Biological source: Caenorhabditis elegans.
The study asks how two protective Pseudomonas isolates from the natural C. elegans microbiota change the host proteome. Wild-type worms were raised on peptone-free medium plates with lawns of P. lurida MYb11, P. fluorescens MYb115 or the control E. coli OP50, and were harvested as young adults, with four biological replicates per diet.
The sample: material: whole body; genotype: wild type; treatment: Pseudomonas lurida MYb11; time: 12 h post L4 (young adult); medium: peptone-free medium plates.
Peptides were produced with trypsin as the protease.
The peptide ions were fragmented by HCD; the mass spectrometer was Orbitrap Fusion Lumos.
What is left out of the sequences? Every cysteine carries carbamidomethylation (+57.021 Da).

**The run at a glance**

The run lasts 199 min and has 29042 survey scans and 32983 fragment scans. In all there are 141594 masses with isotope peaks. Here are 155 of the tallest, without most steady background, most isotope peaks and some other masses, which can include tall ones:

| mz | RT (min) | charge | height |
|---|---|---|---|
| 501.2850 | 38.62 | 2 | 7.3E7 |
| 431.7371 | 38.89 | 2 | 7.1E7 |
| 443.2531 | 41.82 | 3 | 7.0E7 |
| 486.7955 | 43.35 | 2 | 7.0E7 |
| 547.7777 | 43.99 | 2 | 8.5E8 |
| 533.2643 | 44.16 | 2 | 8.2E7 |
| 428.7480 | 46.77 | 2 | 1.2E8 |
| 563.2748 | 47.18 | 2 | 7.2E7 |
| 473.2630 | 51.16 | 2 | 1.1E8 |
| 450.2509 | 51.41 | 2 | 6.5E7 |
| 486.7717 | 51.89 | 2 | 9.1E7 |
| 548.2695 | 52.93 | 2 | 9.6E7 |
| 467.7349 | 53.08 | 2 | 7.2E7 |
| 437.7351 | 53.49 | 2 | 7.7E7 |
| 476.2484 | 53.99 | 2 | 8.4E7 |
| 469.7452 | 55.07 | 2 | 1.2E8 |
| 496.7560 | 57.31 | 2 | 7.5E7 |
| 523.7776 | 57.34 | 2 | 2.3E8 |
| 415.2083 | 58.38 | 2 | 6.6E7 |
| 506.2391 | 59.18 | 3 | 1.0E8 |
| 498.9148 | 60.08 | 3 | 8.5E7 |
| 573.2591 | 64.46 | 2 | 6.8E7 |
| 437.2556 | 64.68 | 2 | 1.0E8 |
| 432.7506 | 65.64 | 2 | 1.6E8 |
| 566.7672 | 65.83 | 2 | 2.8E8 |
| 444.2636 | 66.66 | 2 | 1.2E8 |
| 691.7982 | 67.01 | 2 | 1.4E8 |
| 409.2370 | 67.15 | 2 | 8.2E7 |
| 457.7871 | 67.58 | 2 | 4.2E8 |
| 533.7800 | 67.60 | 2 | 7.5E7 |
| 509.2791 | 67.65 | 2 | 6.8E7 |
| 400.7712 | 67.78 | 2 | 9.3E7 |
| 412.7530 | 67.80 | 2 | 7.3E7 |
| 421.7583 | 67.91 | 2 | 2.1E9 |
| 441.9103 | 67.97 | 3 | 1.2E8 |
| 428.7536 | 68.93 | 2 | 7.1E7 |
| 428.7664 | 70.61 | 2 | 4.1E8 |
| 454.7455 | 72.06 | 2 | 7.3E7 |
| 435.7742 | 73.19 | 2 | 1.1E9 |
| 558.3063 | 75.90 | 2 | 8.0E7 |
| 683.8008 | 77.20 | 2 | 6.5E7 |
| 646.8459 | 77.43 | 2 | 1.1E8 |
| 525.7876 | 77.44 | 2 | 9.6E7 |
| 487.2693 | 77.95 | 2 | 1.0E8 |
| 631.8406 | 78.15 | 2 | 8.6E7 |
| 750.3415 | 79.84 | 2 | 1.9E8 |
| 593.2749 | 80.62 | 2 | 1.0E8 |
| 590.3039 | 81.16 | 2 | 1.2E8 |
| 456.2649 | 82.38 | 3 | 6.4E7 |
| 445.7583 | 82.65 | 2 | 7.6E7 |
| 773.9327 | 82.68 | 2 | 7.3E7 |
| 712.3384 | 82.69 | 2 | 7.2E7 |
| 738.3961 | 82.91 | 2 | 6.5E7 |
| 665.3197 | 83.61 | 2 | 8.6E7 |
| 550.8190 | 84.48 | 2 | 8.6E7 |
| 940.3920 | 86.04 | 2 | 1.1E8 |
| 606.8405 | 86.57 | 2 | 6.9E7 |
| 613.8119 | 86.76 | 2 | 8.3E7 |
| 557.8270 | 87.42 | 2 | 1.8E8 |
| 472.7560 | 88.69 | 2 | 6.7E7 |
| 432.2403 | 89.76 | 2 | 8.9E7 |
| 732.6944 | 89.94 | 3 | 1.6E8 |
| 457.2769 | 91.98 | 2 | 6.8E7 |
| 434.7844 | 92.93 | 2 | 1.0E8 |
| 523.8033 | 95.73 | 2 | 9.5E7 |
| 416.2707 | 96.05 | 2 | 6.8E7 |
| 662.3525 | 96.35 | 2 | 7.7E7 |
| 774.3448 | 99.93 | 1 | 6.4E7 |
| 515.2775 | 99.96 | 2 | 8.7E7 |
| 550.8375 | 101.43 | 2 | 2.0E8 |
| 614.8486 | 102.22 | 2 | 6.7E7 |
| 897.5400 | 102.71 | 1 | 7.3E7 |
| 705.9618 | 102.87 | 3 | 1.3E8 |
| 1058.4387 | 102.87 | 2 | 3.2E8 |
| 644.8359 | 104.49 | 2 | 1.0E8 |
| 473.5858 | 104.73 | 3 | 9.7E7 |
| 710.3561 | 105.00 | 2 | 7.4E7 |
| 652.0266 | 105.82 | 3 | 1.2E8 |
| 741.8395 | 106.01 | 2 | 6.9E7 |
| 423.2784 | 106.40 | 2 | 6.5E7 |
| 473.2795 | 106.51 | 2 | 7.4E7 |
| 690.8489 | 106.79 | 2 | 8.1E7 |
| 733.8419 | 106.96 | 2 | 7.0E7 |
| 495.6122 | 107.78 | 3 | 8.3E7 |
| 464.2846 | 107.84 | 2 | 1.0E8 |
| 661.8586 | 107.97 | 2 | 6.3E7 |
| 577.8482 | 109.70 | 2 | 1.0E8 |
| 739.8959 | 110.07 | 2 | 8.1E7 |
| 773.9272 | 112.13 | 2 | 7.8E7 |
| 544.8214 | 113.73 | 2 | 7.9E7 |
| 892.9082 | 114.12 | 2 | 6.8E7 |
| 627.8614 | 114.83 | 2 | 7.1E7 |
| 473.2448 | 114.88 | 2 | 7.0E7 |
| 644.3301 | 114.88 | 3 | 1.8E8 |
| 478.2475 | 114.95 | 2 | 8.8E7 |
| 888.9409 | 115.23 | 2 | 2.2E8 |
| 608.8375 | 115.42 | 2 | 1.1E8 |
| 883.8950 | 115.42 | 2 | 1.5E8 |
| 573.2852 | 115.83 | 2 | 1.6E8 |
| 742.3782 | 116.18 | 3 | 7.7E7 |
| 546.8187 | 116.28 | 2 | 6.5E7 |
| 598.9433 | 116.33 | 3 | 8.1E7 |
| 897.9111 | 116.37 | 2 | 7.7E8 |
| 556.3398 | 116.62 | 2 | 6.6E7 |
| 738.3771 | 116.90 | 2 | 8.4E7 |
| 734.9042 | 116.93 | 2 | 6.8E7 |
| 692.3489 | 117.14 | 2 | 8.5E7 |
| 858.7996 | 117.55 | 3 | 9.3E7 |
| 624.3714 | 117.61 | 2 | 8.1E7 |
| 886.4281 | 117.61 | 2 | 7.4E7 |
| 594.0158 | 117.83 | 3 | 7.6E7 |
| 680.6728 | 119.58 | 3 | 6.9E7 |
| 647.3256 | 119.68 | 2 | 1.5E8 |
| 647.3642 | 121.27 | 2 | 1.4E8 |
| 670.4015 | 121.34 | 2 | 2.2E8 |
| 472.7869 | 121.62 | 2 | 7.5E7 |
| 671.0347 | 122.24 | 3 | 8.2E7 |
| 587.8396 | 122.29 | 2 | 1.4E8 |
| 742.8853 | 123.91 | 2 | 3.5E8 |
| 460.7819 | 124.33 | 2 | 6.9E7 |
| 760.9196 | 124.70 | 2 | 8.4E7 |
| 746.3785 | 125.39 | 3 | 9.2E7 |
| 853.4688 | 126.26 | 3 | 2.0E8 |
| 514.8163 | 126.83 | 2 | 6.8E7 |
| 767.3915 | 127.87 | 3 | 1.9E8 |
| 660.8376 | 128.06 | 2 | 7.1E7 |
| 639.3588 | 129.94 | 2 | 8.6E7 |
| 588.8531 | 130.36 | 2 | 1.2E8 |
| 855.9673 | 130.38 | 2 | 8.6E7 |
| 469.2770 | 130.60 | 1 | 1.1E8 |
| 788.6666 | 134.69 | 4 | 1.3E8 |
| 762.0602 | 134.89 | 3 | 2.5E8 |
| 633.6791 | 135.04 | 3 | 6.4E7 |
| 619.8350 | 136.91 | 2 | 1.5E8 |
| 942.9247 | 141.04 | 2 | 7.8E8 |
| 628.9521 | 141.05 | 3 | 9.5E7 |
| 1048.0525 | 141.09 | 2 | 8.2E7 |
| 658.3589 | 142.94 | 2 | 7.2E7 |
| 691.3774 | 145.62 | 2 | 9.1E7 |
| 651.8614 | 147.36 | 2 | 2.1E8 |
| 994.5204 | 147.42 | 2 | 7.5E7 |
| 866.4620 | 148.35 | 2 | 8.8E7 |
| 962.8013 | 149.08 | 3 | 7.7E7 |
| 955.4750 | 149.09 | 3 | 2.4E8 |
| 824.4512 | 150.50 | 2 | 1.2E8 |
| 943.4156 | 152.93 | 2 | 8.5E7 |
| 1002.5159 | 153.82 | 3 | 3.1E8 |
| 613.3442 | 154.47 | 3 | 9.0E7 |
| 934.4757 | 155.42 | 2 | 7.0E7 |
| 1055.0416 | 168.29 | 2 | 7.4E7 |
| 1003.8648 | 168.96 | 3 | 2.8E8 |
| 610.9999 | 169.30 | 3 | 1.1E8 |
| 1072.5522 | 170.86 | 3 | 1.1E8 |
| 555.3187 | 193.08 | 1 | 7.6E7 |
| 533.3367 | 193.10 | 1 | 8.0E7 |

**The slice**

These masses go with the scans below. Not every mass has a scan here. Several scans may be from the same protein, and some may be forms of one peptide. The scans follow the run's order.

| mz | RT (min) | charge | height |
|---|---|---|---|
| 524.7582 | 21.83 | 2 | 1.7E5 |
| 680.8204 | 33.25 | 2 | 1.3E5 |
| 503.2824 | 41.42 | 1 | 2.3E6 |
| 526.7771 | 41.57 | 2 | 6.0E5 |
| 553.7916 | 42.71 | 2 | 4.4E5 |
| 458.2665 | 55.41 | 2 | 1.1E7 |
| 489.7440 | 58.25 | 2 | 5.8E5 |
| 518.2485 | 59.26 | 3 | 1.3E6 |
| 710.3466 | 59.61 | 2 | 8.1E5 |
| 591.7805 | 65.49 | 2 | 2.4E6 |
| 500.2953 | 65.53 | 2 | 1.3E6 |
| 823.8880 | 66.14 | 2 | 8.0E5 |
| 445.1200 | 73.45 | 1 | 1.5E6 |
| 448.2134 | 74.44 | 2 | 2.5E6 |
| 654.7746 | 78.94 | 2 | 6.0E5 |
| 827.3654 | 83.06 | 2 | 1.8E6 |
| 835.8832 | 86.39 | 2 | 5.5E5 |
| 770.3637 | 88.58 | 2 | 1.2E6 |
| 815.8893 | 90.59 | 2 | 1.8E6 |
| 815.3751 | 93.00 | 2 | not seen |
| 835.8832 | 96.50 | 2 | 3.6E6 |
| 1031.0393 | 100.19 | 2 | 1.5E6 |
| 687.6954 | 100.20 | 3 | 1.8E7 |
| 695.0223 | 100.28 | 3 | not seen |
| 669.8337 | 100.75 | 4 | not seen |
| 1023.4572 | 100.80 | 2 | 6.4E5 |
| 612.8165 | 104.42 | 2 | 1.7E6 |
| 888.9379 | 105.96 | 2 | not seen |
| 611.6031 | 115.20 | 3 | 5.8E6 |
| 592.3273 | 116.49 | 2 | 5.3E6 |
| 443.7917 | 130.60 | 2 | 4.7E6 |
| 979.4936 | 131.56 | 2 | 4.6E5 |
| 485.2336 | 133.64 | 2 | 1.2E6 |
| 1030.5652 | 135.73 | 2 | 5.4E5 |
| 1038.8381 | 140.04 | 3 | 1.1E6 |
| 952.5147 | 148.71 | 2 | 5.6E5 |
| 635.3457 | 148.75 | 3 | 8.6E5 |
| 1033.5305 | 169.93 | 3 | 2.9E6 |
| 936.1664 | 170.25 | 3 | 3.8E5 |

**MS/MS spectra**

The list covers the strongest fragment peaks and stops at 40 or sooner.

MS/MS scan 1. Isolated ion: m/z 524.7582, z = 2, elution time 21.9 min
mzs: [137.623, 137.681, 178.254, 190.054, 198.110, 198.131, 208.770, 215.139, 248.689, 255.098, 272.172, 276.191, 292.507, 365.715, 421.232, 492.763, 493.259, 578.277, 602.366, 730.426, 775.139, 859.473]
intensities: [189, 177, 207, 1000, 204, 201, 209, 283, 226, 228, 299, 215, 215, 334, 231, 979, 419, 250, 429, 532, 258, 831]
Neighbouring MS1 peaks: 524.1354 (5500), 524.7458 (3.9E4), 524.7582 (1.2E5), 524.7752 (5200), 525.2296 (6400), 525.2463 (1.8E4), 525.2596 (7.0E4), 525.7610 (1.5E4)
Marked peaks: b1 = 190.054; precursor-64(2+) = 492.763; y8 = 859.473; y7 = 730.426; y5 = 602.366; y7(2+) = 365.715; y2 = 272.172; y8-18(2+) = 421.232; b2-64 = 255.098
Call: (+42.01)-M(+15.99)EGATTKPR
How sure: 99%
Alternatives: none in contention
From: Uncharacterized transporter slc-17.2 (C38C10.2, Q03567)

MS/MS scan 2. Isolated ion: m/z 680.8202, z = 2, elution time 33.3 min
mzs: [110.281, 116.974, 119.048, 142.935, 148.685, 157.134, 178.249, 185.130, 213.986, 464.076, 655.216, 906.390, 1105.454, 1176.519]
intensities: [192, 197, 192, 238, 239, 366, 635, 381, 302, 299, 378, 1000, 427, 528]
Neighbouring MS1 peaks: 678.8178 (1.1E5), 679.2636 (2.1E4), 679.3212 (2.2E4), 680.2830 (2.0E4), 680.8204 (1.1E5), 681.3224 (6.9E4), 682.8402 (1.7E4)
Marked peaks: y7 = 906.390; y10 = 1176.519; y9 = 1105.454; b2 = 185.130; a2 = 157.134
Call: LAAAQTQDEEER
How sure: 90%
Alternatives: none in contention
From: RNA polymerase-associated protein CTR9 (ctr-9, Q03560)

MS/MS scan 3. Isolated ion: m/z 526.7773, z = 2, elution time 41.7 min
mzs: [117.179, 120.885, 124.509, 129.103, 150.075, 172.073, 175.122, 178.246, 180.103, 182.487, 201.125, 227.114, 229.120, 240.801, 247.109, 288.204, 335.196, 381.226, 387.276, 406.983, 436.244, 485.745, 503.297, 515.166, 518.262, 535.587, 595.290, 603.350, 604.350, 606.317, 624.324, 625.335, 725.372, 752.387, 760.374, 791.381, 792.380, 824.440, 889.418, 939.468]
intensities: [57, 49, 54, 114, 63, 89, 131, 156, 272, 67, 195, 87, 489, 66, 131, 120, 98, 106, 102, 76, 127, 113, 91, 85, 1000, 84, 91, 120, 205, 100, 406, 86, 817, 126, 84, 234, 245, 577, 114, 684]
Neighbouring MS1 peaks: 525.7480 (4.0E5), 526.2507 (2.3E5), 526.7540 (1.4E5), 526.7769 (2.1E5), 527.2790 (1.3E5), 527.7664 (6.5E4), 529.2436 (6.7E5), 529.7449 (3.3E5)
Marked peaks: precursor-17(2+) = 518.262; y7 = 725.372; y9 = 939.468; y8 = 824.440; b2 = 229.120; y6 = 624.324; a2 = 201.125; y4 = 436.244; y1-18 = 129.103; y6-18 = 606.317; y3 = 335.196
Call: IDVTSTTTSK
How sure: 99%
Alternatives: none in contention
From: Neprilysin (nep-22, Q22763)

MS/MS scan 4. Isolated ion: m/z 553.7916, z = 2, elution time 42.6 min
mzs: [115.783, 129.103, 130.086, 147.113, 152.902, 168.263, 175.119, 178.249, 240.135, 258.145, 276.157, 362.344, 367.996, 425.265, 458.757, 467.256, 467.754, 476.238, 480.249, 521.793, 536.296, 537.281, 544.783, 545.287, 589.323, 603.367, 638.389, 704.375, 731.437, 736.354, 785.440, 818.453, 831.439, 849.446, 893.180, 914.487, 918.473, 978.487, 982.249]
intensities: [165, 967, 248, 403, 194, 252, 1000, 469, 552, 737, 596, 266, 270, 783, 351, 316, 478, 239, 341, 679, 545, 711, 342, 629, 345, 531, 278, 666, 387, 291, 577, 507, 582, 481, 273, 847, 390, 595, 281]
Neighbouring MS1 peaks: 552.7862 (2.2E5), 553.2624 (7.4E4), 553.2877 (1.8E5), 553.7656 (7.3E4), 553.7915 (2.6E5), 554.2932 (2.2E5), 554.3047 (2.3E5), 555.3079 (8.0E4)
Marked peaks: y1-18 = 129.103; y8-64 = 914.487; b2 = 258.145; precursor-64(2+) = 521.793; precursor-17(2+) = 545.287; y2 = 276.157; y8 = 978.487; b7 = 831.439; y7-64 = 785.440; b2-18 = 240.135; y7 = 849.446; y1 = 147.113; y5 = 589.323; precursor-18(2+) = 544.783; y6 = 736.354; b6-64 = 638.389; y1-17 = 130.086; y4 = 476.238
Call: KELM(+15.99)LAEEK
How sure: 99%
Alternatives: none in contention
From: MIF4G domain-containing protein (ifg-1, A0A486WX07)

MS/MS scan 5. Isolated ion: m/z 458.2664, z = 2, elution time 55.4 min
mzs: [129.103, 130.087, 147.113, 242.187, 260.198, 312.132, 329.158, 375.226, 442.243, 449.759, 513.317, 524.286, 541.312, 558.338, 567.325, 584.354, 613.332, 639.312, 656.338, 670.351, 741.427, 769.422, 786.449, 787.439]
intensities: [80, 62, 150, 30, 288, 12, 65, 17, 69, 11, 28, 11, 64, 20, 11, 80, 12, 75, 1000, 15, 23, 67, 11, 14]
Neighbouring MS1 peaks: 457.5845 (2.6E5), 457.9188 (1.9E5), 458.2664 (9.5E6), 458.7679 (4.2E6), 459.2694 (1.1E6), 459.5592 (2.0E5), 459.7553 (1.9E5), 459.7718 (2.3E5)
Marked peaks: b6 = 656.338; y2 = 260.198; y1 = 147.113; y1-18 = 129.103; b6-17 = 639.312; b4 = 442.243; b7 = 769.422; b3 = 329.158; b5 = 541.312; y1-17 = 130.087; y2-18 = 242.187; a5 = 513.317; a7 = 741.427; y3 = 375.226; b3-17 = 312.132; precursor-17(2+) = 449.759; b5-17 = 524.286
Call: RGDLVDIK
How sure: 99%
Alternatives: none in contention
From: Large ribosomal subunit protein eL21 (rpl-21, P34334)

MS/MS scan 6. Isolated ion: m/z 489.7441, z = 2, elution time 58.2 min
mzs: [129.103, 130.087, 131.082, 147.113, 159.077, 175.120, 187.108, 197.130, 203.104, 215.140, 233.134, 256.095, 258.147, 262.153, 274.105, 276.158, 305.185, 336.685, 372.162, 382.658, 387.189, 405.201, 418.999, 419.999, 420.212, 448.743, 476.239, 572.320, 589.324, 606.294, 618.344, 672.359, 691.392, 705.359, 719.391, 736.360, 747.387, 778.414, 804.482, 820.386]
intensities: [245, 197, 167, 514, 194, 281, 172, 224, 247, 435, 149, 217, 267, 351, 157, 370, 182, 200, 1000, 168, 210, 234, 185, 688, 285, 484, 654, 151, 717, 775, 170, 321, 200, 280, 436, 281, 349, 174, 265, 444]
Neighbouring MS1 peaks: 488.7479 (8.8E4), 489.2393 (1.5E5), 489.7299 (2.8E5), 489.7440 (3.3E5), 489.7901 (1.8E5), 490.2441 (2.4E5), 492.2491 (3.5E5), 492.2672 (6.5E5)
Against scan 4, the neutral mass is about 128.10 Da lighter. Recurring here: that scan's y1, y2, y4, y5 and y6.
Marked peaks: b3-18 = 372.162; y5 = 589.324; y4 = 476.239; y1 = 147.113; a2 = 215.140; y2 = 276.158; y6-64 = 672.359; y6 = 736.360; y2-18 = 258.147; y1-18 = 129.103; y3 = 405.201; y3-18 = 387.189; y1-17 = 130.087
Call: ELM(+15.99)LAEEK
How sure: 99%
Alternatives: none in contention
From: MIF4G domain-containing protein (ifg-1, A0A486WX07)

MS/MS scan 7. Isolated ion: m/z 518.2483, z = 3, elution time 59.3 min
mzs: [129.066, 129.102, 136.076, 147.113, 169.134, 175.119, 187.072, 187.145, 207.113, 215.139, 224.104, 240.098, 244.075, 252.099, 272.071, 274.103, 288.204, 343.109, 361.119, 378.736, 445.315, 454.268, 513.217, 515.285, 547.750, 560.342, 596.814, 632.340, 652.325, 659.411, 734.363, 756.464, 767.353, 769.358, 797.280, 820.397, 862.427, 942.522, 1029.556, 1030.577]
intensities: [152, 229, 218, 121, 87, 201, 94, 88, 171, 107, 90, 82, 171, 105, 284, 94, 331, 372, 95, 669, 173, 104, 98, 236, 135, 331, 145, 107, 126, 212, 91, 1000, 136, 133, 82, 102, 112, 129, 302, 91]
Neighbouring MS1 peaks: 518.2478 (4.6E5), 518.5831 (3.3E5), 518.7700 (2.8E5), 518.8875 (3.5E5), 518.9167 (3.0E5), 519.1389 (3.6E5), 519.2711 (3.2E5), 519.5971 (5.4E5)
Marked peaks: y7 = 756.464; y7(2+) = 378.736; b3-18 = 343.109; y5 = 560.342; y10 = 1029.556; b2-18 = 272.071; y10(2+) = 515.285; y1-18 = 129.102; imm(Y) = 136.076; y6 = 659.411; y4 = 445.315; y11(2+) = 596.814; y9 = 942.522; y1 = 147.113; y12(2+) = 632.340; b3 = 361.119; int(GE) = 187.072; int(SGE) = 274.103; b7 = 797.280
Call: ECAYSGEPVDGLKK
How sure: 99%
Alternatives: none in contention
From: Protein sleepless (C15H9.9, Q18032)

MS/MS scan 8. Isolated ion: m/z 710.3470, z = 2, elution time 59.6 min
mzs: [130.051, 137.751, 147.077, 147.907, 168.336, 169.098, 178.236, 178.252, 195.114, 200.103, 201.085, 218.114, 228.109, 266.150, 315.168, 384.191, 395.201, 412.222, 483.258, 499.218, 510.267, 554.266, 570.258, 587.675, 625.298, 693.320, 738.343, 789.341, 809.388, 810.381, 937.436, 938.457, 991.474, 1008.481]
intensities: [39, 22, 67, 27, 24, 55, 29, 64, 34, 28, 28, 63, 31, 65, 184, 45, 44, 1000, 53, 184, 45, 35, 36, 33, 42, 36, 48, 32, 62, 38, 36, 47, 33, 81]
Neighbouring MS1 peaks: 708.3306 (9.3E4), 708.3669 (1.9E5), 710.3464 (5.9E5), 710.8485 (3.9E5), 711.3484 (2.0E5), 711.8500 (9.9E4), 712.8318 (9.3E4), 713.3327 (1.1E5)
Marked peaks: y4 = 412.222; int(PSAQD) = 499.218; y3 = 315.168; b12 = 1008.481; y1 = 147.077; int(APP) = 266.150; y2 = 218.114; int(AP) = 169.098; y5 = 483.258; b5 = 384.191; y1-17 = 130.051; b11 = 937.436; int(PP) = 195.114; b3 = 200.103; y2-17 = 201.085
Call: GAAPSAQDPAAAPPAQ
How sure: 90%
Alternatives: none in contention
From: DUF7087 domain-containing protein (CELE_Y38C1AA.7, Q9N431)

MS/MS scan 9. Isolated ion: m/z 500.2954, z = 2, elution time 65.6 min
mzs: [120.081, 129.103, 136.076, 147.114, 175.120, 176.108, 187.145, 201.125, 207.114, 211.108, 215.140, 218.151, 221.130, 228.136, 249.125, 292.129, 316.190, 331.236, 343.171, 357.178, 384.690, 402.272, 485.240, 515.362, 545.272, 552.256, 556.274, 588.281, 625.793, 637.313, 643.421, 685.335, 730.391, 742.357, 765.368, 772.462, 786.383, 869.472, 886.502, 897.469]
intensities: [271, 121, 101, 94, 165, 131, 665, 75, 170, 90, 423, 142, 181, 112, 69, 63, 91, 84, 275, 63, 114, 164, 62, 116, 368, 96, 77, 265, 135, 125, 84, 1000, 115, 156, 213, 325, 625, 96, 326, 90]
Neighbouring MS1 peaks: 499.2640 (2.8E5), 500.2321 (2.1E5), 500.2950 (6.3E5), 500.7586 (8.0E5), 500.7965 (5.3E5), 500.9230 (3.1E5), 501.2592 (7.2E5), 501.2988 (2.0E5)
Marked peaks: y8 = 886.502; y7 = 772.462; y4 = 402.272; y2 = 218.151; y1-18 = 129.103; y5 = 515.362; b2 = 228.136; y8-17 = 869.472; y1 = 147.114; b2-17 = 211.108; y6 = 643.421; y3 = 331.236; y2-17 = 201.125; b3 = 357.178; b4 = 485.240
Call: INEQIAIAK
How sure: 99%
Alternatives: none in contention
From: DUF1014-domain-containing protein (CELE_Y41D4B.11, Q95Y11)
Further peaks fit a co-eluting peptide: TLTPSYYR, charge 2, m/z 500.76; its peaks: y1 = 175.120; b2 = 215.140; b3 = 316.190; y4 = 588.281; y5 = 685.335; y6 = 786.383

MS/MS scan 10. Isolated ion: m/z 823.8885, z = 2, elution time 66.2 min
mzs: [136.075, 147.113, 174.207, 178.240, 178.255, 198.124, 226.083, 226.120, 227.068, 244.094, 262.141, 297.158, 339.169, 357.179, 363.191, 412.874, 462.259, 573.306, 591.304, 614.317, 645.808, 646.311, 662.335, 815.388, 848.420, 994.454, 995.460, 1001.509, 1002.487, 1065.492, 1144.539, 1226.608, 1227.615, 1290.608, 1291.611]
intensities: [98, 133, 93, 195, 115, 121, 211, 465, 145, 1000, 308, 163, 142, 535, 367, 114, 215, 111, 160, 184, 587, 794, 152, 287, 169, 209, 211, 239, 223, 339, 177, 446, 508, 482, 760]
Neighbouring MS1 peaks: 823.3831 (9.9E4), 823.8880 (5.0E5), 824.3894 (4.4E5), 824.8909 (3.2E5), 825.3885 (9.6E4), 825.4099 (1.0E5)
Marked peaks: b2 = 244.094; y12(2+) iso1 = 646.311; y12 iso1 = 1291.611; y12(2+) = 645.808; b3 = 357.179; y12-64 iso1 = 1227.615; y12 = 1290.608; int(PQ) = 226.120; y12-64 = 1226.608; y3 = 363.191; y10 = 1065.492; y2 = 262.141; precursor-17(2+) = 815.388; y4 = 462.259; y9 iso1 = 995.460; b2-18 = 226.083; y9 = 994.454; int(PQA) = 297.158; y5 = 591.304; y6 = 662.335; b2-17 = 227.068; b3-18 = 339.169; y1 = 147.113; int(PQ-28) = 198.124
Call: QDLPQAM(+15.99)NAAEVTDK
How sure: 99%
Alternatives: none in contention
From: ADP-ribosylation factor 1-like 2 (arf-1, Q10943)

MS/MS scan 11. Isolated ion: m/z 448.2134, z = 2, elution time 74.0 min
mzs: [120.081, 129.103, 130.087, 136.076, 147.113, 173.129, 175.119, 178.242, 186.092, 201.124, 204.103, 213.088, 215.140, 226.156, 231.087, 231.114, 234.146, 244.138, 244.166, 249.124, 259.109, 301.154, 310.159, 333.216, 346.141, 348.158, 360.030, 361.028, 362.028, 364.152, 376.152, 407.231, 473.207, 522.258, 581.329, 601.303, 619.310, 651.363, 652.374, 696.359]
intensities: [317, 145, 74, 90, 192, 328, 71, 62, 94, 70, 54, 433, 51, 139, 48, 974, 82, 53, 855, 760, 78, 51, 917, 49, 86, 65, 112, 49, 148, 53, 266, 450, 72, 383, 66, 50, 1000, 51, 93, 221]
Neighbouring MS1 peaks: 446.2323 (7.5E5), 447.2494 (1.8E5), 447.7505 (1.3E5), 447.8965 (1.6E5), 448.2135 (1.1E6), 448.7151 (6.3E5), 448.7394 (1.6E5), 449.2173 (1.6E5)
Marked peaks: y5 = 619.310; y5(2+) = 310.159; y2 = 244.166; a2 = 249.124; y3 = 407.231; int(PD) = 213.088; y4 = 522.258; imm(F) = 120.081; int(PDY) = 376.152; y1 = 147.113; y1-18 = 129.103; y2-18 = 226.156; imm(Y) = 136.076; b2-18 = 259.109; y1-17 = 130.087; int(PDYP) = 473.207; y5-18(2+) = 301.154; y5-18 = 601.303
Call: EFPDYPK
How sure: 99%
Alternatives: none in contention
From: Probable very-long-chain enoyl-CoA reductase art-1 (art-1, Q9N5Y2)

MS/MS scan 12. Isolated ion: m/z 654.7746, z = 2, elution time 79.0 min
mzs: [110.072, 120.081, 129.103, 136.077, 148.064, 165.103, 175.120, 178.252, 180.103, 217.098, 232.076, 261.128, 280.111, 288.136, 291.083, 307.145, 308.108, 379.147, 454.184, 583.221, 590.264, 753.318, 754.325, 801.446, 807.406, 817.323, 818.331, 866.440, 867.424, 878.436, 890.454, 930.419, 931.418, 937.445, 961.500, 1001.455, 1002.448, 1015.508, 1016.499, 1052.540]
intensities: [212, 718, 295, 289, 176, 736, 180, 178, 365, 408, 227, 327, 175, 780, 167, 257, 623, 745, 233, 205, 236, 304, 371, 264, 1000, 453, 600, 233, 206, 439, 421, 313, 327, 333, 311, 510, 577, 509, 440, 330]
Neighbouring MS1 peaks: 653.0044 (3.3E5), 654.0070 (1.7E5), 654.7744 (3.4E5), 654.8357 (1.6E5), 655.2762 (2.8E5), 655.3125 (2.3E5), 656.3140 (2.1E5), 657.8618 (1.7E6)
Marked peaks: b3 = 379.147; imm(F) = 120.081; b2 = 308.108; y8 = 1001.455; y6 = 817.323; y7 iso1 = 931.418; y7 = 930.419; y1-18 = 129.103; imm(Y) = 136.077; y2 = 307.145; y5-64 = 590.264; y3 = 454.184; y4 = 583.221; a2 = 280.111
Call: FCALYAEM(+15.99)CK
How sure: 99%
Alternatives: none in contention
From: MIF4G domain-containing protein (ifg-1, A0A486WX07)

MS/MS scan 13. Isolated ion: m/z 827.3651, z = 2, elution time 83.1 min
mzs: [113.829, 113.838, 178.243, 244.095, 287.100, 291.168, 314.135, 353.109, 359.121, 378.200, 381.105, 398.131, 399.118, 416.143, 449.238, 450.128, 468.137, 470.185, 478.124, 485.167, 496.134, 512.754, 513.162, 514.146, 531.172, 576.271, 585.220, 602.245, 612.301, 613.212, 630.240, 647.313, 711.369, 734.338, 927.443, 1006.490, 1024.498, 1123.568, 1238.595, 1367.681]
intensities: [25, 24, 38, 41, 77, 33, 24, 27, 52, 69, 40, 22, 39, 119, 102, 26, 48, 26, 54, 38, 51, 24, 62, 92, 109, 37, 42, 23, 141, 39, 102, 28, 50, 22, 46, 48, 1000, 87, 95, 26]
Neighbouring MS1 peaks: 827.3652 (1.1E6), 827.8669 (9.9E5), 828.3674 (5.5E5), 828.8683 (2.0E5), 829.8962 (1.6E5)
Marked peaks: y10 = 1024.498; y6 = 612.301; b4 = 416.143; b5 = 531.172; y5 = 449.238; b6 = 630.240; y12 = 1238.595; b5-17 = 514.146; y11 = 1123.568; b3 = 287.100; y4 = 378.200; b5-18 = 513.162; int(NED) = 359.121; y7 = 711.369; y10-18 = 1006.490; y9 = 927.443; int(NE) = 244.095; b4-17 = 399.118; b6-17 = 613.212; int(PSEVY) = 576.271; y3 = 291.168; int(PSE) = 314.135; y10(2+) = 512.754; a6 = 602.245; b4-18 = 398.131
Call: N(+0.98)GNEDVPSEVYASSGK
How sure: 70%
Alternatives: NGN(+0.98)EDVPSEVYASSGK (prob. 25%)
From: Conserved regulator of innate immunity protein 3 (cri-3, Q21018)

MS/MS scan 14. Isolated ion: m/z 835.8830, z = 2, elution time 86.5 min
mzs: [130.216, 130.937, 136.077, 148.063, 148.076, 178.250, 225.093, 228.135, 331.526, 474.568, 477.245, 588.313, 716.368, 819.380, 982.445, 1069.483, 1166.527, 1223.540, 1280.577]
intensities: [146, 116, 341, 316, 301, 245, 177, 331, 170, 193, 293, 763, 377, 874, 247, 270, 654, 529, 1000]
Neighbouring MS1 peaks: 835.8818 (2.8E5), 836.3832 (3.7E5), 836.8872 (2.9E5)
Marked peaks: y9 = 1280.577; imm(Y) = 136.077; b2 = 228.135
Call: NLYHIQCFKCCK
How sure: 50%
Alternatives: none in contention
From: LIM zinc-binding domain-containing protein (tag-273, A0A061AD47), if the peptide is right

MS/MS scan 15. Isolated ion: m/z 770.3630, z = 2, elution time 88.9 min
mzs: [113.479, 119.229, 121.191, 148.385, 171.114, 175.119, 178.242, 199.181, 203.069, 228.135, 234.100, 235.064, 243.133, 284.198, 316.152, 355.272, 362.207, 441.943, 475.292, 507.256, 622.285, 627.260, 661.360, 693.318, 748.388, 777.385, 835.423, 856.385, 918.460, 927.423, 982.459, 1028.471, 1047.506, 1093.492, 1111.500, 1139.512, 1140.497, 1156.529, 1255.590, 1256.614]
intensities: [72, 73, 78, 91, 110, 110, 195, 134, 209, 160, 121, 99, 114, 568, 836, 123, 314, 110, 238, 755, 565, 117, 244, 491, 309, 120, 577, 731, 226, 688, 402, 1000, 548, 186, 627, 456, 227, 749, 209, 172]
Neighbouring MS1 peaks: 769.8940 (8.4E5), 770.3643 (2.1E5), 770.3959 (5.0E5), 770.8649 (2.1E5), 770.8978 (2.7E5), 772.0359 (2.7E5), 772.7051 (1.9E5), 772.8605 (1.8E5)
Marked peaks: b3 = 316.152; y10 = 1111.500; y8 = 835.423; y10-64 = 1047.506; y9 = 982.459; y3 = 362.207; y7 = 748.388; y6 = 661.360; y4 = 475.292; y9-64 = 918.460; b2 = 203.069; y10-18 = 1093.492
Call: SDLLEM(+15.99)SSGELSQK
How sure: 99%
Alternatives: none in contention
From: MIF4G domain-containing protein (ifg-1, A0A486WX07)

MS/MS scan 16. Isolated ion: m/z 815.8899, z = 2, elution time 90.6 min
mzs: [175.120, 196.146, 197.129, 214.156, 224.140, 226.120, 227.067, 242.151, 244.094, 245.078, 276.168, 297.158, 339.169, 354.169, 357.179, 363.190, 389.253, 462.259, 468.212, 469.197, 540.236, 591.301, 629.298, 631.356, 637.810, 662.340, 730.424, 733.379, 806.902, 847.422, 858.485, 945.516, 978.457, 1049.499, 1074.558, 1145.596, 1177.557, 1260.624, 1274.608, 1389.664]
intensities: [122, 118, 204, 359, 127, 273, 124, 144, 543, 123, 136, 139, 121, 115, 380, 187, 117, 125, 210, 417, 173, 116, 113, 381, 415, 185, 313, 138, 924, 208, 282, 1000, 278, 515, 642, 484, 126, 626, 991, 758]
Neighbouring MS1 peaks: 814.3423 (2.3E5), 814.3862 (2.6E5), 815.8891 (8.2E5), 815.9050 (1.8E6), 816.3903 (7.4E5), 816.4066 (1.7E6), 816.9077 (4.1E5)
Against scan 10, this peptide measures about 16.00 Da lighter. Recurring here: scan 10's b2, b3, y3, y4, y5 and y6. Moved by the same mass, divided by the ion's charge: scan 10's y9 to 978.457, y10 to 1049.499, y12 to 1274.608, y12(2+) to 637.810.
Marked peaks: y12 = 1274.608; b2 = 244.094; y10 = 1049.499; y12(2+) = 637.810; b3 = 357.179; y9 = 978.457; y8 = 847.422; y3 = 363.190; y6 = 662.340; int(PQA) = 297.158; y7 = 733.379; y11 = 1177.557; y4 = 462.259; b2-17 = 227.067; b3-18 = 339.169; y5 = 591.301; y12-17(2+) = 629.298
Call: QDLPQAMNAAEVTDK
How sure: 99%
Alternatives: none in contention
From: ADP-ribosylation factor 1-like 2 (arf-1, Q10943)
Further peaks fit a co-eluting peptide: QLEDAESQVNQLTR, charge 2, m/z 815.90; its peaks: y1 = 175.120; b2 = 242.151; y2 = 276.168; y3 = 389.253; y5 = 631.356; y6 = 730.424; y7 = 858.485; y8 = 945.516; y9 = 1074.558; y10 = 1145.596; y11 = 1260.624; y12 = 1389.664

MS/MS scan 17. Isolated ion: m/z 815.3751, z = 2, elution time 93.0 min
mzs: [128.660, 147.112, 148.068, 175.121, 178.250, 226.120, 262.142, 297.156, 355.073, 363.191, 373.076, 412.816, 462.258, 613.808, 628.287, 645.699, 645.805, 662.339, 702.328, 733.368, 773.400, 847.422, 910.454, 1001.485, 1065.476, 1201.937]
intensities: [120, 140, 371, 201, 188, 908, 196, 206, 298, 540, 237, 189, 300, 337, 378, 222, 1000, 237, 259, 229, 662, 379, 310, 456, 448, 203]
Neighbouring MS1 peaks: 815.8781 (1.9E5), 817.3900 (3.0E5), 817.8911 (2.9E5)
Compared with scan 10, this peptide measures about 17.03 Da lighter. Shared peaks include scan 10's y1, y2, y3, y4, y6, y10 and y12(2+).
Marked peaks: y12(2+) = 645.805; y3 = 363.191; y10 = 1065.476; y8 = 847.422; y12-64(2+) = 613.808; y4 = 462.258; y6 = 662.339; y7 = 733.368; int(PQA) = 297.156; y2 = 262.142; y1 = 147.112
Call: (-17.03)-QDLPQAM(+15.99)NAAEVTDK
How sure: 99%
Alternatives: none in contention
From: ADP-ribosylation factor 1-like 2 (arf-1, Q10943)

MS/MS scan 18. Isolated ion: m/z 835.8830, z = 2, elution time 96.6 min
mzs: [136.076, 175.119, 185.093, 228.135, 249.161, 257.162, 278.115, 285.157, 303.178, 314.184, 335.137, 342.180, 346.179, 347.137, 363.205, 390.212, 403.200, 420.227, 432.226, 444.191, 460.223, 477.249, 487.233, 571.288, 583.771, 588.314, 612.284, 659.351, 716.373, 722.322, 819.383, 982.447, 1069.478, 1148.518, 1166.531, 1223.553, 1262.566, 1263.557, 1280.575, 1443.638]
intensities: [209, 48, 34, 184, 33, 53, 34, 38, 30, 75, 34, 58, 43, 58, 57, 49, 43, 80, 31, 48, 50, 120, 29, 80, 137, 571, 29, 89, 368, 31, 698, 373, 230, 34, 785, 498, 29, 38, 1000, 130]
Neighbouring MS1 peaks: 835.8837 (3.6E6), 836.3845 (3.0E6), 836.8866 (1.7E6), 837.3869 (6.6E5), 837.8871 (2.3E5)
Marked peaks: none made
Call: unassigned

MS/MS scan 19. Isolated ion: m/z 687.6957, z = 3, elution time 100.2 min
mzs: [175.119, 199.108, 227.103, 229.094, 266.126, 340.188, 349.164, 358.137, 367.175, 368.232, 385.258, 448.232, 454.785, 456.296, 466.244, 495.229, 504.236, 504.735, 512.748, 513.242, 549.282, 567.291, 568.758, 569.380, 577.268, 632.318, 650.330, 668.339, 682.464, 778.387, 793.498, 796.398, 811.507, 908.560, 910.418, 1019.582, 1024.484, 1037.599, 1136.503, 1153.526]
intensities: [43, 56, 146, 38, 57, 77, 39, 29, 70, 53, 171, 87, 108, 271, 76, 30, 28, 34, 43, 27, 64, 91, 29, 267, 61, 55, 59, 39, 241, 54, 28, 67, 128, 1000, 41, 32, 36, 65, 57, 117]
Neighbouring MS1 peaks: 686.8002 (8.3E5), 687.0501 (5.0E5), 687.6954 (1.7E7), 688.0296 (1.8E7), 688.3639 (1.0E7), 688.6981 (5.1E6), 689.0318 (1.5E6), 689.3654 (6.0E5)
Marked peaks: y8 = 908.560; y4 = 456.296; y5 = 569.380; y6 = 682.464; y3 = 385.258; int(EP) = 227.103; y7 = 811.507; b11 = 1153.526; y8(2+) = 454.785; b6 = 567.291; b5-18 = 448.232; int(PEL) = 340.188; b5 = 466.244; b4 = 367.175; b8 = 796.398; y9 = 1037.599; b6-18 = 549.282; b11(2+) = 577.268; b7-18 = 650.330; b3 = 266.126; b11-17 = 1136.503; int(EP-28) = 199.108; b8-18 = 778.387; y3-17 = 368.232; b10(2+) = 512.748; y1 = 175.119; b4-18 = 349.164; b7 = 668.339; int(NN) = 229.094; b10 = 1024.484; b10-17(2+) iso1 = 504.735; b11-17(2+) = 568.758; int(NNE) = 358.137; b10-17(2+) = 504.236; y7-18 = 793.498
Call: GAHTVTTQNNEPELLAPLR
How sure: 99%
Alternatives: none in contention
From: Large ribosomal subunit protein eL21 (rpl-21, P34334)

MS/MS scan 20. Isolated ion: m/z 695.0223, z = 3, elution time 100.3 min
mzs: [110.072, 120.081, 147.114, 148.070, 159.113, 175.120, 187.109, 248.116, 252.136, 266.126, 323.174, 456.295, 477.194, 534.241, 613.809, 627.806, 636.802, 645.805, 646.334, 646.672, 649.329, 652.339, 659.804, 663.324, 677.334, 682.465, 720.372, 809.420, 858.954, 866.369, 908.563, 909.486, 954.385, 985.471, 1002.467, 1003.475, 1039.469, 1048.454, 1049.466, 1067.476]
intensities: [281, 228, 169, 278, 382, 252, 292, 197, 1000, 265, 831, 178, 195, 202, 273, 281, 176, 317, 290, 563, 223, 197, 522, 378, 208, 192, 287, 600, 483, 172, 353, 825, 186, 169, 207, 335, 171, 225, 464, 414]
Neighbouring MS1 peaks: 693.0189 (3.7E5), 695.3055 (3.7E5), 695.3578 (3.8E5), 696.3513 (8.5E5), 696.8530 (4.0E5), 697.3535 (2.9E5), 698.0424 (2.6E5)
Marked peaks: y16(2+) = 909.486; y14(2+) = 809.420; y15(2+) = 858.954; y8 = 908.563; imm(H) = 110.072; b3 = 266.126; y1 = 175.120; y17(3+) = 652.339; b3-18 = 248.116; y6 = 682.465; y4 = 456.295
Call: GAHTVTTQNNEPELLAPLR, carrying a sodium ion in place of a proton (+21.982 Da) at an undetermined site
How sure: 40%
Alternatives: none in contention
From: Large ribosomal subunit protein eL21 (rpl-21, P34334), if the peptide is right

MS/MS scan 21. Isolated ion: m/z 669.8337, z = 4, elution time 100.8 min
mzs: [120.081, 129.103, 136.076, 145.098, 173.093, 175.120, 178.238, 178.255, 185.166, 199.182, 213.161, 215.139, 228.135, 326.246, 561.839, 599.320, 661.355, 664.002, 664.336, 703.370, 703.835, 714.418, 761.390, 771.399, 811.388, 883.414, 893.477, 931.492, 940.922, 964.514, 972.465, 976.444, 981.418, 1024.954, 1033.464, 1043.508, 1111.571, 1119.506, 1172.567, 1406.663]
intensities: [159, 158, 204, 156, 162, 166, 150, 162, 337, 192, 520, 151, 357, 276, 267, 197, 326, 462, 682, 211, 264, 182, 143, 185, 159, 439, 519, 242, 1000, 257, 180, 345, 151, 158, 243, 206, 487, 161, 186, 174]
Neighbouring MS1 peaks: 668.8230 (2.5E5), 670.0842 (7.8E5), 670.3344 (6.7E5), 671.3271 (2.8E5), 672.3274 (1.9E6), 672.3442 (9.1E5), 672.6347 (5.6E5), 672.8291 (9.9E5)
Marked peaks: y17(2+) = 940.922; b2 = 213.161; y16(2+) = 883.414; y18(2+) = 976.444; a2 = 185.166; b3 = 326.246; y12(2+) = 703.835; y19(2+) = 1033.464; y9 = 1043.508; y8 = 972.465; y12 = 1406.663; y1 = 175.120; int(TA) = 173.093; y21(2+) = 1119.506; imm(F) = 120.081; y14(2+) = 811.388; y19-17(2+) = 1024.954; int(TA-28) = 145.098; int(LT) = 215.139
Call: LVLLTANAN(+0.98)GSTNPHEAFANQAEHR
How sure: 98%
Alternatives: none in contention
From: Major sperm protein (CELE_F53B6.4, Q9XVN1)

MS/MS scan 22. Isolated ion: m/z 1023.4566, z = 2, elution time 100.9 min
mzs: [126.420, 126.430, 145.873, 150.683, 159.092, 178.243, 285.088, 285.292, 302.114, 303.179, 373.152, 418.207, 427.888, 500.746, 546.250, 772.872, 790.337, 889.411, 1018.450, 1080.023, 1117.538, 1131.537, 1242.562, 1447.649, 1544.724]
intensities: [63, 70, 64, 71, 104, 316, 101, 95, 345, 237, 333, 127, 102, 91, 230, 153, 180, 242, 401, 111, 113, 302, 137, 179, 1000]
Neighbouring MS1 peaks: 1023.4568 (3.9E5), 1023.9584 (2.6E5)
Marked peaks: y14 = 1544.724; y9 = 1018.450; b2 = 302.114; b3 = 373.152; y10 = 1131.537; y8 = 889.411; y3 = 303.179; y7 = 790.337; y14(2+) = 772.872; y11-17 = 1242.562; y4 = 418.207; imm(W) = 159.092
Call: WDAEPSTQLEVNEEDAGR
How sure: 99%
Alternatives: none in contention
From: Tetraspanin (tsp-8, Q19983)

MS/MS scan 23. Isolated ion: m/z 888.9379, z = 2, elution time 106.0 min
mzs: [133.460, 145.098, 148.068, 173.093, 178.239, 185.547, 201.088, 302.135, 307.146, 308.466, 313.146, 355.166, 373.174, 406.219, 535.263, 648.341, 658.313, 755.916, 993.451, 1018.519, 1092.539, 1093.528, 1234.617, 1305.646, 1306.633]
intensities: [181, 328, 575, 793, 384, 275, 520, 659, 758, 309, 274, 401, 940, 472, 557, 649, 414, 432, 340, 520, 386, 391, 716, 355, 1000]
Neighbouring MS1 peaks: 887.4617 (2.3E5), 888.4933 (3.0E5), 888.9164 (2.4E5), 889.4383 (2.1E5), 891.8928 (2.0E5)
Marked peaks: b4 = 373.174; b2 = 173.093; y2 = 307.146; y11 = 1234.617; b3 = 302.135; y5 = 648.341; y4 = 535.263; int(AE) = 201.088; y9 = 1018.519; y3 = 406.219; b4-18 = 355.166; y12 = 1305.646; a2 = 145.098
Call: TAEAVASEEAAVIEVCK
How sure: 99%
Alternatives: none in contention
From: MIF4G domain-containing protein (ifg-1, A0A486WX07)

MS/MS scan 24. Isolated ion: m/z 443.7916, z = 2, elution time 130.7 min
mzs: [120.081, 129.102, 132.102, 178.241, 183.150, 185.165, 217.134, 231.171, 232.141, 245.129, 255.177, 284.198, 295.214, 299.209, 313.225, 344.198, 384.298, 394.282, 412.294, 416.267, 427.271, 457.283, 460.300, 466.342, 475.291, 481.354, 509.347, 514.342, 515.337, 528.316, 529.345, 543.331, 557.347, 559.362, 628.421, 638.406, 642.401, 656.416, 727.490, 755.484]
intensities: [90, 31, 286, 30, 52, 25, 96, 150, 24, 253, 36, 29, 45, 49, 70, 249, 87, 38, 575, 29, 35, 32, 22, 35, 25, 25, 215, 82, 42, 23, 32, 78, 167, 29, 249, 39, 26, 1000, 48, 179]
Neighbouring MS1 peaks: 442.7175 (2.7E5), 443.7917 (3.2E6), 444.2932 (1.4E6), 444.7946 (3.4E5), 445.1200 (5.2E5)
Marked peaks: b6 = 656.416; b4 = 412.294; y1 = 132.102; int(PF) = 245.129; a6 = 628.421; int(VPF) = 344.198; b5 = 509.347; b7 = 755.484; y2 = 231.171; int(PF-28) = 217.134; imm(F) = 120.081; a4 = 384.298; b3 = 313.225; a7 = 727.490; b3-18 = 295.214; b6-18 = 638.406; b4-18 = 394.282; b5(2+) = 255.177; y4-18 = 457.283; int(AIV) = 284.198; y4 = 475.291; a5 = 481.354
Call: KAIVPFVL
How sure: 99%
Alternatives: none in contention
From: Probable very-long-chain enoyl-CoA reductase art-1 (art-1, Q9N5Y2)

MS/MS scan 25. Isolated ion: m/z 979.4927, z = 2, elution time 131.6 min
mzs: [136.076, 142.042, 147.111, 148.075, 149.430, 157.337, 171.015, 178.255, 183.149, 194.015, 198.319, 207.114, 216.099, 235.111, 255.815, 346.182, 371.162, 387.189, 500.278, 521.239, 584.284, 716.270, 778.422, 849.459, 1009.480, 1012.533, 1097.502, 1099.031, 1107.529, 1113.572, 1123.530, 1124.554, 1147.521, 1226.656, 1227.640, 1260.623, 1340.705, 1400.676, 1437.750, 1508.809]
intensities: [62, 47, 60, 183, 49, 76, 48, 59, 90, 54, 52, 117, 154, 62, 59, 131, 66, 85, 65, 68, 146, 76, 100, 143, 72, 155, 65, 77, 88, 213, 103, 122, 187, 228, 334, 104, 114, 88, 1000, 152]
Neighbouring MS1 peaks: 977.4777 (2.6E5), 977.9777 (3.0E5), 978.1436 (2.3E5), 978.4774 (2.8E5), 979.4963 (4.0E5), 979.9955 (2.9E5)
Marked peaks: y12 = 1437.750; y10 = 1227.640; y9 = 1113.572; y8 = 1012.533; int(SQ) = 216.099; y13 = 1508.809; y7 = 849.459; a2 = 207.114; y11 = 1340.705; y6 = 778.422; b5 = 521.239; imm(Y) = 136.076; b2 = 235.111
Call: SFSQAPLNTYAQFINTR
How sure: 99%
Alternatives: none in contention
From: Tetraspanin (tsp-8, Q19983)

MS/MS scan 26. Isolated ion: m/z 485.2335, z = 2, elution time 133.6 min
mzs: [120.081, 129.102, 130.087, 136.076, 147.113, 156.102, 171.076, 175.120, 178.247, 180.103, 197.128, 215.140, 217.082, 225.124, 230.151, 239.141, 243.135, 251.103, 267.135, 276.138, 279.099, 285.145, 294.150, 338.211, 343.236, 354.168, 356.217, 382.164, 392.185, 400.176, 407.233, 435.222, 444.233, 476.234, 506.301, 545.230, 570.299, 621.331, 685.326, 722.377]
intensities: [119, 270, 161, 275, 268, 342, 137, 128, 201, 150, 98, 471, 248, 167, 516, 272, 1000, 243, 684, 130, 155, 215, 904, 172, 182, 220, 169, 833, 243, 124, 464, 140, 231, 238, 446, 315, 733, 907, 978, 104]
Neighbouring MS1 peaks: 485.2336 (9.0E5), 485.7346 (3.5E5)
Marked peaks: none made
Call: no peptide assigned

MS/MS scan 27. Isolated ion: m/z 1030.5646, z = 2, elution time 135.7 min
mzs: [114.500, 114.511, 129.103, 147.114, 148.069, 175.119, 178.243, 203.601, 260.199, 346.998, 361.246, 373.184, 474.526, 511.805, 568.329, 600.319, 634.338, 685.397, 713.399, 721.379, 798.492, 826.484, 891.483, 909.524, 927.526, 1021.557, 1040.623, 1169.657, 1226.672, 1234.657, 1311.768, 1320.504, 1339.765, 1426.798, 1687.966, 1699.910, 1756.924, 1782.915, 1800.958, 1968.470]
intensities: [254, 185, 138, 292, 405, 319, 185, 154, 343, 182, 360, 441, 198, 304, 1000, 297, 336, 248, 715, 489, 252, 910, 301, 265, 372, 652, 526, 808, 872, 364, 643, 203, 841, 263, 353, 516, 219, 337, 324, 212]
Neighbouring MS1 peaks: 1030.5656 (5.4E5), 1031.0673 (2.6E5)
Marked peaks: b7 = 826.484; b11 = 1226.672; b12 = 1339.765; b10 = 1169.657; b6 = 713.399; precursor-18(2+) = 1021.557; a12 = 1311.768; b9 = 1040.623; b16 = 1699.910; y7 = 721.379; b3 = 373.184; b8 = 927.526; y12 = 1234.657; y3 = 361.246; y16 = 1687.966; y2 = 260.199; b17-18 = 1782.915; y6 = 634.338; b17 = 1800.958; b9-18(2+) = 511.805; y9 = 891.483; b5 = 600.319; y1 = 147.114; b8-18 = 909.524; b13 = 1426.798; a7 = 798.492; y1-18 = 129.103
Call: RTDNLIITLEGISGSETIK
How sure: 99%
Alternatives: none in contention
From: Probable very-long-chain enoyl-CoA reductase art-1 (art-1, Q9N5Y2)

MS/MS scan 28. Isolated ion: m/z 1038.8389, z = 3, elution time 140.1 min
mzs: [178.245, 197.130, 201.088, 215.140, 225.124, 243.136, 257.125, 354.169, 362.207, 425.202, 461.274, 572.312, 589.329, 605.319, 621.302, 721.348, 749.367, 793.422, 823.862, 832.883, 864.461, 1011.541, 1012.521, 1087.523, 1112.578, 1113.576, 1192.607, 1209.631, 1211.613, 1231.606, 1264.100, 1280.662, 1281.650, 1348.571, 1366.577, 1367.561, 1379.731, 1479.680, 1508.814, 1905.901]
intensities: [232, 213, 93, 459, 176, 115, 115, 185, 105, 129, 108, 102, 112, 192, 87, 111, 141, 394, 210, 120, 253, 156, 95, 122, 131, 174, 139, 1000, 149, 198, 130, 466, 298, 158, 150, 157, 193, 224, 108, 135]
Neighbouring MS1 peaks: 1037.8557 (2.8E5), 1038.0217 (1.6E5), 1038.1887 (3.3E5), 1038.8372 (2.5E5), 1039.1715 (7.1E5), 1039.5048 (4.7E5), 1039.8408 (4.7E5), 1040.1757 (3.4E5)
Marked peaks: y11 = 1209.631; y12 = 1280.662; a2 = 215.140; y7 = 793.422; y8 = 864.461; b13 = 1479.680; y13 = 1379.731; y11(2+) = 605.319; b3-18 = 354.169; b2-18 = 225.124; y10 iso1 = 1113.576; b12-18 = 1348.571; y9 = 1011.541; b12 = 1366.577; y11-17 = 1192.607; b18 = 1905.901; y10 = 1112.578; b4-18 = 425.202; y21(2+) = 1087.523; int(QQ) = 257.125; b2 = 243.136; y5 = 589.329; y4 = 461.274; y3 = 362.207; y5-17 = 572.312; int(EA) = 201.088; int(PTFAGF) = 621.302
Call: EIEAEQQLSSDNLQGAVAPTFAGFQVTNK with a sodium ion in place of a proton (+21.982 Da) (unlocalised)
How sure: 90%
Alternatives: none in contention
From: Conserved regulator of innate immunity protein 3 (cri-3, Q21018)

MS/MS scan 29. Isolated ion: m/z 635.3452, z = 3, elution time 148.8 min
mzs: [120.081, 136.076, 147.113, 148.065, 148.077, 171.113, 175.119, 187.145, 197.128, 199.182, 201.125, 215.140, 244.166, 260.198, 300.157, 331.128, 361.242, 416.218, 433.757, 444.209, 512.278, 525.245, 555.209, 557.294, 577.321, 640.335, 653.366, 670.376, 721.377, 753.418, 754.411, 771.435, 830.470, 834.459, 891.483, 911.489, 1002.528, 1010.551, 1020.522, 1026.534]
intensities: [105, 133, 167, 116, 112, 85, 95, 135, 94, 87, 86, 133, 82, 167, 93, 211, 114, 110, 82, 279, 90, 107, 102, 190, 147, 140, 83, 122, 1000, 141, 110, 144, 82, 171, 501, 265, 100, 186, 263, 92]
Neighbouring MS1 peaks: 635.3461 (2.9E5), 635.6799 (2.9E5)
Relative to scan 27, this peptide measures about 156.10 Da lighter. Shared peaks include scan 27's y1, y2, y3, y7 and y9. Shifted by that mass: that scan's b5 to 444.209 (b4 here), b6 to 557.294 (b5 here), b7 to 670.376 (b6 here), b8 to 771.435 (b7 here).
Marked peaks: y7 = 721.377; y9 = 891.483; b4 = 444.209; y10 = 1020.522; b3 = 331.128; b5 = 557.294; y8 = 834.459; y2 = 260.198; y1 = 147.113; y5 = 577.321; b7 = 771.435; b7-18 = 753.418; int(IT-28) = 187.145; int(IT) = 215.140; b6 = 670.376; y3 = 361.242; b7-17 = 754.411; a4 = 416.218; y10-18 = 1002.528; int(IT-18) = 197.128; int(LEG) = 300.157; int(IS) = 201.125; int(GI) = 171.113
Call: TDNLIITLEGISGSETIK
How sure: 99%
Alternatives: none in contention
From: Probable very-long-chain enoyl-CoA reductase art-1 (art-1, Q9N5Y2)

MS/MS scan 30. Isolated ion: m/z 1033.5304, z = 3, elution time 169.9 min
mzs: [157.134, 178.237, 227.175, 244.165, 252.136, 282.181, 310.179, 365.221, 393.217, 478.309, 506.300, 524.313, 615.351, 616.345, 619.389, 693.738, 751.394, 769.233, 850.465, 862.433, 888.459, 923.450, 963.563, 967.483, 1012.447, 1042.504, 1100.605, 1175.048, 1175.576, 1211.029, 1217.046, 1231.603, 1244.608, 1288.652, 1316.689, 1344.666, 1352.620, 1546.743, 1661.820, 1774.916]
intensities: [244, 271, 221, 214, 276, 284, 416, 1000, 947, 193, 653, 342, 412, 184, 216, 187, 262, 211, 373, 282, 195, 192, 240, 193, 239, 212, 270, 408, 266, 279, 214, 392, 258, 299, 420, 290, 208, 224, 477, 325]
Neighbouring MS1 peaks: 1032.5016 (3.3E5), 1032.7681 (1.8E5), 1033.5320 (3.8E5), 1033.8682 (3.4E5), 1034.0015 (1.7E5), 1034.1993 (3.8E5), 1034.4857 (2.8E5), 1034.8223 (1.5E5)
Marked peaks: b4-18 = 393.217; b5-18 = 506.300; y14 = 1661.820; y11 = 1316.689; y2 = 310.179; y21(2+) = 1175.048; y22(2+) = 1231.603; y7 = 850.465; b5 = 524.313; y15 = 1774.916; y24(2+) = 1344.666; int(PAI) = 282.181; y9 = 1100.605; y6 = 751.394; y8 = 963.563; int(IL) = 227.175; b6-18 = 619.389; y16(2+) = 923.450
Call: EPAILLLDEATSALDTESEHLVQEAIYK
How sure: 90%
Alternatives: none in contention
From: ABC-type antigen peptide transporter (haf-4, Q9TZD9)

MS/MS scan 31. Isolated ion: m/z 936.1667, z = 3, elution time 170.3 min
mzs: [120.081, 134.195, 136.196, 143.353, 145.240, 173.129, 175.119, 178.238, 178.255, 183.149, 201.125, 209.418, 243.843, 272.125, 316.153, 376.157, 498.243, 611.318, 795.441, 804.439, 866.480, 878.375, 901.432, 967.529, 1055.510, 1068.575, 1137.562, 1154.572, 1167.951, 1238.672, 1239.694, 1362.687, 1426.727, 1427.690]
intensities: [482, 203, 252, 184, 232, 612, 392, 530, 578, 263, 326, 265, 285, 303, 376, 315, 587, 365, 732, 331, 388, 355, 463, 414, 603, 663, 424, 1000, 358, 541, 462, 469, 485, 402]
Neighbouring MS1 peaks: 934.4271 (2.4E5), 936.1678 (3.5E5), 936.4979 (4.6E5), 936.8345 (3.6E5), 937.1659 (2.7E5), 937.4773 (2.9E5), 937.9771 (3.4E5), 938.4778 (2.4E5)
Marked peaks: b13 = 1154.572; y7 = 795.441; y10 = 1068.575; b12 = 1055.510; y4 = 498.243; y12 = 1238.672; y14 = 1426.727; imm(F) = 120.081; b10 = 901.432; b13-17 = 1137.562; y9 = 967.529; y8 = 866.480; y5 = 611.318
Call: TGVVSNAASNPGVILGMGLTTAALLGM(+15.99)FK
How sure: 90%
Alternatives: none in contention
From: HIG1 domain-containing protein (CELE_M05D6.5, Q21524)

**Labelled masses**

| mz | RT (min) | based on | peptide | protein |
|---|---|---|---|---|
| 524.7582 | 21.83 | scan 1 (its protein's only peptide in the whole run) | (+42.01)-M(+15.99)EGATTKPR | C38C10.2 (rests on one peptide) |
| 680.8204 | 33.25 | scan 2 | LAAAQTQDEEER | ctr-9 |
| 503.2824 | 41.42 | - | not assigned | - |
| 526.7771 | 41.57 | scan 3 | IDVTSTTTSK | nep-22 |
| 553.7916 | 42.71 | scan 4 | KELM(+15.99)LAEEK | ifg-1 |
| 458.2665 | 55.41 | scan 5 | RGDLVDIK | rpl-21 |
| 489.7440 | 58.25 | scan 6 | ELM(+15.99)LAEEK | ifg-1 |
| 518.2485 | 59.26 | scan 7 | ECAYSGEPVDGLKK | C15H9.9 |
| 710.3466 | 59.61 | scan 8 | GAAPSAQDPAAAPPAQ | DUF7087 domain-containing protein (Q9N431) |
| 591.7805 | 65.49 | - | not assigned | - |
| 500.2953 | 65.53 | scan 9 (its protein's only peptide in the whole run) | INEQIAIAK | DUF1014-domain-containing protein (Q95Y11) (rests on one peptide) |
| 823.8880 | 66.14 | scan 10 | QDLPQAM(+15.99)NAAEVTDK | arf-1 |
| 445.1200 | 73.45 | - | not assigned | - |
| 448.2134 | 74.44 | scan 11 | EFPDYPK | art-1 |
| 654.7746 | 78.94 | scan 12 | FCALYAEM(+15.99)CK | ifg-1 |
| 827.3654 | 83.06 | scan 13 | N(+0.98)GNEDVPSEVYASSGK (site uncertain) | cri-3 |
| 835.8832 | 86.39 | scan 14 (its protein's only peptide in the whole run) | NLYHIQCFKCCK (uncertain) | tag-273, if the peptide is right (rests on one peptide) |
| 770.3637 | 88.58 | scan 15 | SDLLEM(+15.99)SSGELSQK | ifg-1 |
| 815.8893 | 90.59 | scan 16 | QDLPQAMNAAEVTDK | arf-1 |
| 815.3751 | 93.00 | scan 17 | (-17.03)-QDLPQAM(+15.99)NAAEVTDK | arf-1 |
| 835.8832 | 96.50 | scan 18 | not assigned | - |
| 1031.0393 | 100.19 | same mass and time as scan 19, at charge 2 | GAHTVTTQNNEPELLAPLR | rpl-21 |
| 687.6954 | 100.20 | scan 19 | GAHTVTTQNNEPELLAPLR | rpl-21 |
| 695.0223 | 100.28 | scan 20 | GAHTVTTQNNEPELLAPLR plus a sodium ion in place of a proton (+21.982 Da), site not determined (only a guess) | rpl-21, if the peptide is right |
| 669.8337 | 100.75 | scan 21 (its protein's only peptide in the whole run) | LVLLTANAN(+0.98)GSTNPHEAFANQAEHR | Major sperm protein (Q9XVN1) (rests on one peptide) |
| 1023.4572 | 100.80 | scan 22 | WDAEPSTQLEVNEEDAGR | tsp-8 |
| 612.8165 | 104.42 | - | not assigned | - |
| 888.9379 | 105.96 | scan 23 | TAEAVASEEAAVIEVCK | ifg-1 |
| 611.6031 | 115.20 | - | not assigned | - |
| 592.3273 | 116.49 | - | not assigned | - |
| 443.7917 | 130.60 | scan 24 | KAIVPFVL | art-1 |
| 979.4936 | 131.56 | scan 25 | SFSQAPLNTYAQFINTR | tsp-8 |
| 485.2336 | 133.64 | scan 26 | not assigned | - |
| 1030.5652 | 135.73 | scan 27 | RTDNLIITLEGISGSETIK | art-1 |
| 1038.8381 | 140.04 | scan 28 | EIEAEQQLSSDNLQGAVAPTFAGFQVTNK and a sodium ion in place of a proton (+21.982 Da), position not fixed by the fragments | cri-3 |
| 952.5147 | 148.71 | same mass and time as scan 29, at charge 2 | TDNLIITLEGISGSETIK | art-1 |
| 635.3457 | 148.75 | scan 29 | TDNLIITLEGISGSETIK | art-1 |
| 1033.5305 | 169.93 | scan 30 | EPAILLLDEATSALDTESEHLVQEAIYK | haf-4 |
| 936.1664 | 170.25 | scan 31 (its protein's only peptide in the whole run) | TGVVSNAASNPGVILGMGLTTAALLGM(+15.99)FK | HIG1 domain-containing protein (Q21524) (rests on one peptide) |

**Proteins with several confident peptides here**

- Scans 4, 6, 12, 15 and 23: 5 peptides of MIF4G domain-containing protein (ifg-1, A0A486WX07). These scans cover residues 507-523, 573-582, 633-641 and 955-968 of its 1160 residues.
- Scans 5 and 19: 2 peptides of Large ribosomal subunit protein eL21 (rpl-21, P34334). These scans cover residues 36-43 and 138-156 of its 161 residues. Scan 20 may belong here too.
- Scans 11, 24, 27 and 29: 4 peptides of Probable very-long-chain enoyl-CoA reductase art-1 (art-1, Q9N5Y2). These scans cover residues 12-30, 292-298 and 301-308 of its 308 residues.
- Scans 13 and 28: 2 peptides of Conserved regulator of innate immunity protein 3 (cri-3, Q21018). These scans cover residues 49-77 and 168-183 of its 236 residues.
- Scans 22 and 25: 2 peptides of Tetraspanin (tsp-8, Q19983). These scans cover residues 163-180 and 219-235 of its 282 residues.